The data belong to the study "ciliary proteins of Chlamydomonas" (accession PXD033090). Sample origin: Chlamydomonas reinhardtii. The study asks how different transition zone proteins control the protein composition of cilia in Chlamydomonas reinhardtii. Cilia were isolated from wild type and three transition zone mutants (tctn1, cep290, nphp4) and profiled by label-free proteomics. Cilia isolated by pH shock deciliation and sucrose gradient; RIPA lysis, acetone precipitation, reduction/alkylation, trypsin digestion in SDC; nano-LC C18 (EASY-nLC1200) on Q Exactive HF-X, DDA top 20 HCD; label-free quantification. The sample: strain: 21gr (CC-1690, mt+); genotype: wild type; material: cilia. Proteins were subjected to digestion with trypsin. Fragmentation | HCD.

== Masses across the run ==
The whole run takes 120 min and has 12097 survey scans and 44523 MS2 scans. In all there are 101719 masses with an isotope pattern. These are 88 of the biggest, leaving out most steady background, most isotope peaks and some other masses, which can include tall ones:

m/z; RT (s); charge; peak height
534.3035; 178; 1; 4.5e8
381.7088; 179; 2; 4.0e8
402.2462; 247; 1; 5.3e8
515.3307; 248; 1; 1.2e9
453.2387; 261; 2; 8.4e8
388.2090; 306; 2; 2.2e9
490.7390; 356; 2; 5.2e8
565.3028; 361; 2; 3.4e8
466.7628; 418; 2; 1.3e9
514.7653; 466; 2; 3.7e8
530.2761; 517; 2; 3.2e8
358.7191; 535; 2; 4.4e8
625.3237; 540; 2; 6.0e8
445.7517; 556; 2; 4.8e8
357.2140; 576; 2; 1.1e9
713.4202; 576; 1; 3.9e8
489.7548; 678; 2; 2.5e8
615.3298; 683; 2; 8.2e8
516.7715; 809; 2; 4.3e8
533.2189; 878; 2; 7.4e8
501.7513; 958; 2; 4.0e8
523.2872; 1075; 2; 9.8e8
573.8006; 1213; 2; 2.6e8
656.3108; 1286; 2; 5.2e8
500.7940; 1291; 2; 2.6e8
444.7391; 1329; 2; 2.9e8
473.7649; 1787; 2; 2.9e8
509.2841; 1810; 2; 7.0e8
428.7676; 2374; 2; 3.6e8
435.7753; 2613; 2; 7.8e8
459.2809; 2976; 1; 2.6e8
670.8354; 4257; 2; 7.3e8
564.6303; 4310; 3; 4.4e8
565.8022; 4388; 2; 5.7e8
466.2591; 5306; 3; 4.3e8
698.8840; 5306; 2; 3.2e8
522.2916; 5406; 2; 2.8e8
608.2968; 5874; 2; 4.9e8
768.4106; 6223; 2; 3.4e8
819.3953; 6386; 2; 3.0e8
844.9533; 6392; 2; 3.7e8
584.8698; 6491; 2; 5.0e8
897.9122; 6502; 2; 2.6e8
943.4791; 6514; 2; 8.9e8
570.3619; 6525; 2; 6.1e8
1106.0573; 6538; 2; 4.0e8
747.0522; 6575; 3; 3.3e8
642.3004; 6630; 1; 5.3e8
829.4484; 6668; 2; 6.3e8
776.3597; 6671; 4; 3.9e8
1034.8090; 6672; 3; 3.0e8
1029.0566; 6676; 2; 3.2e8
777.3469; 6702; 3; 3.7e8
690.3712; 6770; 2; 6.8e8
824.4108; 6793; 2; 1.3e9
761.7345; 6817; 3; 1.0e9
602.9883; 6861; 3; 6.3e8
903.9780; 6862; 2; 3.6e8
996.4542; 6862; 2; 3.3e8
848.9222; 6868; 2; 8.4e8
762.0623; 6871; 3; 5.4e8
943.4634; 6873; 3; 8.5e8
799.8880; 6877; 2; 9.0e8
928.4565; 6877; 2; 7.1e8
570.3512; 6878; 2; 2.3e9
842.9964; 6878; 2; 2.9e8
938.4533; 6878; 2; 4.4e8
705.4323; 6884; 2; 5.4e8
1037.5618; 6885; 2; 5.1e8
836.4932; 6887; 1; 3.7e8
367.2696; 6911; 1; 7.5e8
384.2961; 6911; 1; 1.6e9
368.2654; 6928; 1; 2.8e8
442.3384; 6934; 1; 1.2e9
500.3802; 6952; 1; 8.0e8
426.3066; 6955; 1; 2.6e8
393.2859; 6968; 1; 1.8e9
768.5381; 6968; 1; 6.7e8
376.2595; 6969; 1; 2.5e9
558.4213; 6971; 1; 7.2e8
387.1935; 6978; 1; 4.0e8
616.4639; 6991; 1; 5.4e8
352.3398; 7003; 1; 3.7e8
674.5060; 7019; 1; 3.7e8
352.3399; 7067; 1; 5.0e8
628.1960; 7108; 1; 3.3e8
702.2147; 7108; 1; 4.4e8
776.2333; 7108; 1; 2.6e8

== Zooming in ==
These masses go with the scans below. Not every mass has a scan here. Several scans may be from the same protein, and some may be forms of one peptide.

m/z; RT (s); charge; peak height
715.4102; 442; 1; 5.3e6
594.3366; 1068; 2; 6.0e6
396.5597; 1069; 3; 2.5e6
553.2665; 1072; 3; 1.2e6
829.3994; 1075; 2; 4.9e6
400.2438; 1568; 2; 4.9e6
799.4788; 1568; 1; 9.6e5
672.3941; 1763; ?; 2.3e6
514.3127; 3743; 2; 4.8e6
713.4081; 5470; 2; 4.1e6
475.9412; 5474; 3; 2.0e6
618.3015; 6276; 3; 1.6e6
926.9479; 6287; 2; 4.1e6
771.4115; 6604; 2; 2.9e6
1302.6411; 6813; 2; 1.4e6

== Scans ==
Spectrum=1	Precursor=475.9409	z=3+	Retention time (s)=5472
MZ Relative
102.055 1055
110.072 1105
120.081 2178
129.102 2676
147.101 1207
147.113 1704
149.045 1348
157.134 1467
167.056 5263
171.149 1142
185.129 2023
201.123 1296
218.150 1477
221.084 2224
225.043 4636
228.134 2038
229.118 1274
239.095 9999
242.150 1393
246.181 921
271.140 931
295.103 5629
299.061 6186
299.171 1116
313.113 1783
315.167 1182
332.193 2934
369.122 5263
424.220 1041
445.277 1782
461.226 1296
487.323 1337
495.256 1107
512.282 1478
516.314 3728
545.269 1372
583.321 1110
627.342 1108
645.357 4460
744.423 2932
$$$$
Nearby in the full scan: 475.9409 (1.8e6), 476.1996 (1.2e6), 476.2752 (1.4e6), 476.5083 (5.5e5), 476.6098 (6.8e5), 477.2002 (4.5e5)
Putative peptide: LAAAQGAVVEALNAK
Probability correct: 0.99
Marked peaks: 147.113 (y1) | 218.150 (y2) | 332.193 (y3) | 445.277 (y4) | 516.314 (y5) | 645.357 (y6) | 744.423 (y7) | 185.129 (b2) | 512.282 (b6) | 583.321 (b7) | 129.102 (y1-H2O) | 201.123 (y2-NH3) | 315.167 (y3-NH3) | 627.342 (y6-H2O) | 495.256 (b6-NH3) | 157.134 (a2) | 228.134 (int(GAV)) | 271.140 (int(AAQ)) | 299.171 (int(ALN)) | 102.055 (imm E)

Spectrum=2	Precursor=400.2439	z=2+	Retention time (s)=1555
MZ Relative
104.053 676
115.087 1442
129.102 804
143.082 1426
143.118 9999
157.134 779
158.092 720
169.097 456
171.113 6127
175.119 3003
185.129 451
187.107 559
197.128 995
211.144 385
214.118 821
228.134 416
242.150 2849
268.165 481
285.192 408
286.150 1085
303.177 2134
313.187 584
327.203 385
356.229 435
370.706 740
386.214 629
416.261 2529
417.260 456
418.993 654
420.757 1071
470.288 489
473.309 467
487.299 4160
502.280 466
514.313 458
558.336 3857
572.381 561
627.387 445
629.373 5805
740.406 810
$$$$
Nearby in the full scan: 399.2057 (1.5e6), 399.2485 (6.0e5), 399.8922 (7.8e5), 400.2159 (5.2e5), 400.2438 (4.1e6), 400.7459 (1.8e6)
Putative peptide: GLAAAIGAR
Probability correct: 0.98
Marked peaks: 175.119 (y1) | 303.177 (y3) | 416.261 (y4) | 487.299 (y5) | 558.336 (y6) | 629.373 (y7) | 171.113 (b2) | 242.150 (b3) | 313.187 (b4) | 158.092 (y1-NH3) | 286.150 (y3-NH3) | 143.118 (a2) | 285.192 (a4) | 115.087 (int(AA-CO)) | 143.082 (int(AA)) | 157.134 (int(LA-CO)) | 185.129 (int(LA)) | 214.118 (int(AAA)) | 327.203 (int(LAAA))

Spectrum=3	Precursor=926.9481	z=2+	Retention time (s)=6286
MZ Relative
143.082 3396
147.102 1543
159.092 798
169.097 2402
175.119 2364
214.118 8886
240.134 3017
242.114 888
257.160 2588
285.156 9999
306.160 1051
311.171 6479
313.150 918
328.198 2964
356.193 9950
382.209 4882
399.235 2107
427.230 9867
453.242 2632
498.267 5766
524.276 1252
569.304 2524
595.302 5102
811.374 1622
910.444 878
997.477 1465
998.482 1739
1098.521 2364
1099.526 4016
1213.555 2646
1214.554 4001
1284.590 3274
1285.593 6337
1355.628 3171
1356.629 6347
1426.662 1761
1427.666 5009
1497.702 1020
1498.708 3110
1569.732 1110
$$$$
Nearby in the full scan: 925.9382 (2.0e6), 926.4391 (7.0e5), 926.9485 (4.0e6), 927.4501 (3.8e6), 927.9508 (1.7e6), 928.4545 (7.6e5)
Putative peptide: AAAAAAAAADTSVTDAAFMR
Probability correct: 0.99
Marked peaks: 175.119 (y1) | 306.160 (y2) | 595.302 (y5) | 811.374 (y7) | 910.444 (y8) | 997.477 (y9) | 1098.521 (y10) | 1213.555 (y11) | 1284.590 (y12) | 1355.628 (y13) | 1426.662 (y14) | 1497.702 (y15) | 143.082 (b2) | 214.118 (b3) | 285.156 (b4) | 356.193 (b5) | 427.230 (b6) | 498.267 (b7) | 569.304 (b8) | 257.160 (a4) | 328.198 (a5) | 399.235 (a6) | 998.482 (y9 13C)

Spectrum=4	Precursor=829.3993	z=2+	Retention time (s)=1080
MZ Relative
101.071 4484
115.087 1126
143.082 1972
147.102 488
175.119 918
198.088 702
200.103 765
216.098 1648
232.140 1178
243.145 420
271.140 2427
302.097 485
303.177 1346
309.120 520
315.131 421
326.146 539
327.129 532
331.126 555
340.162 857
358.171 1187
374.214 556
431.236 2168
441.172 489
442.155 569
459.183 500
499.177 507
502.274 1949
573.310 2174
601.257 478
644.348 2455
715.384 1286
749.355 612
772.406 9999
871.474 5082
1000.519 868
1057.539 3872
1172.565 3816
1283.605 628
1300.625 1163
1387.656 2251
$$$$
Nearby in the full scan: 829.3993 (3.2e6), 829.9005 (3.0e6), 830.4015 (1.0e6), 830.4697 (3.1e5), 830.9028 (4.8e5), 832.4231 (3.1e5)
Putative peptide: AAQSQDGEVGAAAAGAAGR
Probability correct: 0.99
Marked peaks: 175.119 (y1) | 232.140 (y2) | 303.177 (y3) | 374.214 (y4) | 431.236 (y5) | 502.274 (y6) | 573.310 (y7) | 644.348 (y8) | 715.384 (y9) | 772.406 (y10) | 871.474 (y11) | 1000.519 (y12) | 1057.539 (y13) | 1172.565 (y14) | 1300.625 (y15) | 1387.656 (y16) | 143.082 (b2) | 271.140 (b3) | 358.171 (b4) | 601.257 (b6) | 1283.605 (y15-NH3) | 749.355 (y17-H2O^2) | 340.162 (b4-H2O) | 115.087 (a2) | 243.145 (a3) | 198.088 (int(QS-H2O)) | 200.103 (int(AQ)) | 216.098 (int(QS)) | 302.097 (int(DGE)) | 331.126 (int(SQD)) | 459.183 (int(QSQD)) | 101.071 (imm Q)

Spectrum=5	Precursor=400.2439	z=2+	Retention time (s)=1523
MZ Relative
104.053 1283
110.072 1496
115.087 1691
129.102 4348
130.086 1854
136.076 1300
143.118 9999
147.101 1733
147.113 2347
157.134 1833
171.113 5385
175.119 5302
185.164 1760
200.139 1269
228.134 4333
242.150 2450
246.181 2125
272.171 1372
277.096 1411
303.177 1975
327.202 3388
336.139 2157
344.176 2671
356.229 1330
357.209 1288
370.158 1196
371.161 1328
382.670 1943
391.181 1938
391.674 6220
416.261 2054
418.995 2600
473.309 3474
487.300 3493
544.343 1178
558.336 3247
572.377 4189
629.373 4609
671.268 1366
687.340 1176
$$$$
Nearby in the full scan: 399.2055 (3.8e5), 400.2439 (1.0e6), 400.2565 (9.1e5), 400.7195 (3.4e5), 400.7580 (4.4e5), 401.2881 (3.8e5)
The same precursor as scan 2. Shared peaks include scan 2's b2, b3, y1, y3, y4, y5, y6 and y7.
Putative peptide: GLAAAIGAR
Probability correct: 0.95
Marked peaks: 175.119 (y1) | 303.177 (y3) | 416.261 (y4) | 487.300 (y5) | 558.336 (y6) | 629.373 (y7) | 171.113 (b2) | 242.150 (b3) | 143.118 (a2)
Probably mixed in: GGIVVQVK, charge 2, m/z 400.26; its peaks: 147.113 (y1) | 228.134 (b3) | 246.181 (y2) | 327.202 (b4) | 473.309 (y4) | 572.377 (y5)

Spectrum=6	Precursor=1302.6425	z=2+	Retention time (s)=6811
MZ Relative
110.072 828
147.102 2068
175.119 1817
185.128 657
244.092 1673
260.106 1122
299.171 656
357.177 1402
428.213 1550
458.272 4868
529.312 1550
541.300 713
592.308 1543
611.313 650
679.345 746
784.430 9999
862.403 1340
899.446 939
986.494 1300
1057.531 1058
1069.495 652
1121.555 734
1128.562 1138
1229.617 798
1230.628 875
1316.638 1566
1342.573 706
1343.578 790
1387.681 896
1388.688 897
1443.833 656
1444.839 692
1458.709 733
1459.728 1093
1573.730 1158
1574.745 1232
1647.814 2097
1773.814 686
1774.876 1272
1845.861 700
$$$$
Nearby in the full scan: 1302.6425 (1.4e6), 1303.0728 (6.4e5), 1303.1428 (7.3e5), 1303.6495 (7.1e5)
Putative peptide: ALNELSMASLDAASTAASDPSAAPSVR with an M+1 precursor
Probability correct: 0.99
Marked peaks: 175.119 (y1) | 458.272 (y4) | 529.312 (y5) | 784.430 (y8) | 899.446 (y9) | 986.494 (y10) | 1057.531 (y11) | 1128.562 (y12) | 1229.617 (y13) | 1316.638 (y14) | 1387.681 (y15) | 1458.709 (y16) | 1573.730 (y17) | 185.128 (b2) | 299.171 (b3) | 428.213 (b4) | 541.300 (b5) | 611.313 (b6-NH3) | 244.092 (int(NE)) | 357.177 (int(LNE)) | 1230.628 (y13 13C) | 1388.688 (y15 13C) | 1574.745 (y17 13C)

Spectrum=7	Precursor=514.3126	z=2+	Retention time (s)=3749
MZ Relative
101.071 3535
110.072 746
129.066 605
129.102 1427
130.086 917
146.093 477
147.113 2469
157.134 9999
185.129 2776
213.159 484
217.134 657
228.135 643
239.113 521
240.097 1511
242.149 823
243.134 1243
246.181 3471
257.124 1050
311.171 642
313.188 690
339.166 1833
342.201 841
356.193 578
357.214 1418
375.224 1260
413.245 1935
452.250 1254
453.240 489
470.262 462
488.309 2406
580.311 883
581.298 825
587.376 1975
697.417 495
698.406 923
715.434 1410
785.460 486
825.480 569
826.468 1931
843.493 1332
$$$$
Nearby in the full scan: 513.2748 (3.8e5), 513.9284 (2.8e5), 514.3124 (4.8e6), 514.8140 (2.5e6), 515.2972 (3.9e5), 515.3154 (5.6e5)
Putative peptide: ALQQVLEVK
Probability correct: 0.99
Marked peaks: 147.113 (y1) | 246.181 (y2) | 375.224 (y3) | 488.309 (y4) | 587.376 (y5) | 715.434 (y6) | 843.493 (y7) | 185.129 (b2) | 313.188 (b3) | 129.102 (y1-H2O) | 130.086 (y1-NH3) | 357.214 (y3-H2O) | 698.406 (y6-NH3) | 825.480 (y7-H2O) | 826.468 (y7-NH3) | 413.245 (y7-H2O^2) | 157.134 (a2) | 213.159 (int(VL)) | 228.135 (int(QV)) | 242.149 (int(LQ)) | 243.134 (int(LE)) | 257.124 (int(QQ)) | 342.201 (int(VLE)) | 356.193 (int(QQV)) | 470.262 (int(QVLE)) | 101.071 (imm Q)

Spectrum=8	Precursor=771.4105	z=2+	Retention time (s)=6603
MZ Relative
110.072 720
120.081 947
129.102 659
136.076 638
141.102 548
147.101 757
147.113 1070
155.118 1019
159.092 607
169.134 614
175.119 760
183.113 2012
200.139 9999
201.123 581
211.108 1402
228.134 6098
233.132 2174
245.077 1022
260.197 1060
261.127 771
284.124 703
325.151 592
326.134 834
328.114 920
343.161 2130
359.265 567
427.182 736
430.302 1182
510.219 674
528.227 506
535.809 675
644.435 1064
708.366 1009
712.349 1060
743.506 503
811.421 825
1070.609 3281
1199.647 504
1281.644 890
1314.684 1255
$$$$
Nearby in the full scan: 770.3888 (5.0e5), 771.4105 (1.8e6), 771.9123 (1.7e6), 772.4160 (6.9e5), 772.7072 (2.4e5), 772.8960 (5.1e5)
Putative peptide: NLDEPDDVTLAVIK
Probability correct: 0.99
Marked peaks: 147.113 (y1) | 260.197 (y2) | 359.265 (y3) | 430.302 (y4) | 644.435 (y6) | 743.506 (y7) | 1070.609 (y10) | 535.809 (y10^2) | 1199.647 (y11) | 1314.684 (y12) | 228.134 (b2) | 343.161 (b3) | 129.102 (y1-H2O) | 211.108 (b2-NH3) | 325.151 (b3-H2O) | 326.134 (b3-NH3) | 200.139 (a2) | 183.113 (int(VT-H2O)) | 201.123 (int(VT)) | 245.077 (int(DE)) | 328.114 (int(PDD)) | 427.182 (int(PDDV)) | 528.227 (int(PDDVT))

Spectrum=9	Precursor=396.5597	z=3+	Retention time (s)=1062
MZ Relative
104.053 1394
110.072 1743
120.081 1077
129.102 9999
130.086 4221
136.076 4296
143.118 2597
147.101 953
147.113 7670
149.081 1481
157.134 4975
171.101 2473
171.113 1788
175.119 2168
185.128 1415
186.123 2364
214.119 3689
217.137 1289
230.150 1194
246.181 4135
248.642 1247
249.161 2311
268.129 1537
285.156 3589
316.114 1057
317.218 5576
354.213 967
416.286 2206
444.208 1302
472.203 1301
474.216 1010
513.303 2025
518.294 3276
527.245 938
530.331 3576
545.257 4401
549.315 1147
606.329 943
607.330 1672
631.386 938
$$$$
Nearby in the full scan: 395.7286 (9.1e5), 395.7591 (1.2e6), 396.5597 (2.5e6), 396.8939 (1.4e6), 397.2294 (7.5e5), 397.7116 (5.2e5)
Putative peptide: TKEDALNVAVK
Probability correct: 0.99
Marked peaks: 147.113 (y1) | 246.181 (y2) | 317.218 (y3) | 416.286 (y4) | 530.331 (y5) | 230.150 (b2) | 474.216 (b4) | 545.257 (b5) | 129.102 (y1-H2O) | 130.086 (y1-NH3) | 513.303 (y5-NH3) | 527.245 (b5-H2O) | 285.156 (int(NVA)) | 316.114 (int(EDA)) | 444.208 (int(KEDA))

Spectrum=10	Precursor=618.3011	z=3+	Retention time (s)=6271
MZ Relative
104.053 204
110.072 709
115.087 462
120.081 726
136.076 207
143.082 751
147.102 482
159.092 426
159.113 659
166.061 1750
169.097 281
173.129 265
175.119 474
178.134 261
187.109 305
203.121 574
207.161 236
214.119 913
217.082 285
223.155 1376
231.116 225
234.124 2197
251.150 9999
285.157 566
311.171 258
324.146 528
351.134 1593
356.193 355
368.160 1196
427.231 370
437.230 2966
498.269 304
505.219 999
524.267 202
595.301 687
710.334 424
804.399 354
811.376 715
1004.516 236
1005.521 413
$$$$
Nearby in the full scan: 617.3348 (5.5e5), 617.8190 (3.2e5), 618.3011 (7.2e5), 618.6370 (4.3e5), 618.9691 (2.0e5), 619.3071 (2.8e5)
Same neutral mass as scan 3, at another charge and at about the same time. The peaks in common include that scan's b3, b4, b5, b6, b7, y1, y5 and y7.
Putative peptide: AAAAAAAAADTSVTDAAFMR
Probability correct: 0.99
Marked peaks: 175.119 (y1) | 524.267 (y4) | 595.301 (y5) | 710.334 (y6) | 811.376 (y7) | 143.082 (b2) | 214.119 (b3) | 285.157 (b4) | 356.193 (b5) | 427.231 (b6) | 498.269 (b7) | 115.087 (a2) | 104.053 (imm M) | 120.081 (imm F)

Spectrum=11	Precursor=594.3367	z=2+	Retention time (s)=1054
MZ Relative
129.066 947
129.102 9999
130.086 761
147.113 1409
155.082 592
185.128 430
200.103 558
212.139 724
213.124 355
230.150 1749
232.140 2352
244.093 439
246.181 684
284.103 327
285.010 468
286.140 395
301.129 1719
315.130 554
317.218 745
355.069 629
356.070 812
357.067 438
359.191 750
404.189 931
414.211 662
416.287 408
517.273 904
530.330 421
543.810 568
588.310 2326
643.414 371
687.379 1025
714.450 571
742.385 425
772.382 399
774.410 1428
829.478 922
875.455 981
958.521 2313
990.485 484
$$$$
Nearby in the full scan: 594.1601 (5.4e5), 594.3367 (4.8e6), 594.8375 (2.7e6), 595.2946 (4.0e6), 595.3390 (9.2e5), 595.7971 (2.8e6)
The same neutral mass as scan 9, in a different charge state and at about the same time. Recurring here: that scan's b2, y1, y2, y3, y4 and y5.
Putative peptide: TKEDALNVAVK
Probability correct: 0.99
Marked peaks: 147.113 (y1) | 246.181 (y2) | 317.218 (y3) | 416.287 (y4) | 530.330 (y5) | 643.414 (y6) | 714.450 (y7) | 829.478 (y8) | 958.521 (y9) | 543.810 (y10^2) | 230.150 (b2) | 359.191 (b3) | 772.382 (b7) | 129.102 (y1-H2O) | 130.086 (y1-NH3) | 212.139 (b2-H2O) | 213.124 (b2-NH3)

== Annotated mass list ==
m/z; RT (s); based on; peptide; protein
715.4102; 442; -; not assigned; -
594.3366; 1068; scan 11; TKEDALNVAVK; RSP17
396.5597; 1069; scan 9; TKEDALNVAVK; RSP17
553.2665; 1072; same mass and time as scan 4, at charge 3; AAQSQDGEVGAAAAGAAGR; RSP17
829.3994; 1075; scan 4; AAQSQDGEVGAAAAGAAGR; RSP17
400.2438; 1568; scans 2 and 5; GLAAAIGAR; RSP17
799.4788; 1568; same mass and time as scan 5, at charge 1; GLAAAIGAR; RSP17
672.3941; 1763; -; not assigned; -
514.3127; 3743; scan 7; ALQQVLEVK; RSP17
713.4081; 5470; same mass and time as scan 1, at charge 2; LAAAQGAVVEALNAK; RSP17
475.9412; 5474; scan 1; LAAAQGAVVEALNAK; RSP17
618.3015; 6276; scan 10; AAAAAAAAADTSVTDAAFMR; RSP17
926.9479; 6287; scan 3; AAAAAAAAADTSVTDAAFMR; RSP17
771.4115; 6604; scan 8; NLDEPDDVTLAVIK; RSP17
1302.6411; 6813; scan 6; ALNELSMASLDAASTAASDPSAAPSVR with an M+1 precursor; RSP17

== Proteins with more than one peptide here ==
- Scans 1, 2, 3, 4, 5, 6, 7, 8, 9, 10 and 11: 8 peptides of Radial spoke protein 17 (RSP17, Q27YT8). These scans cover residues 324-349, 425-443, 581-609, 685-698, 749-775 and 795-803 of its 926 residues.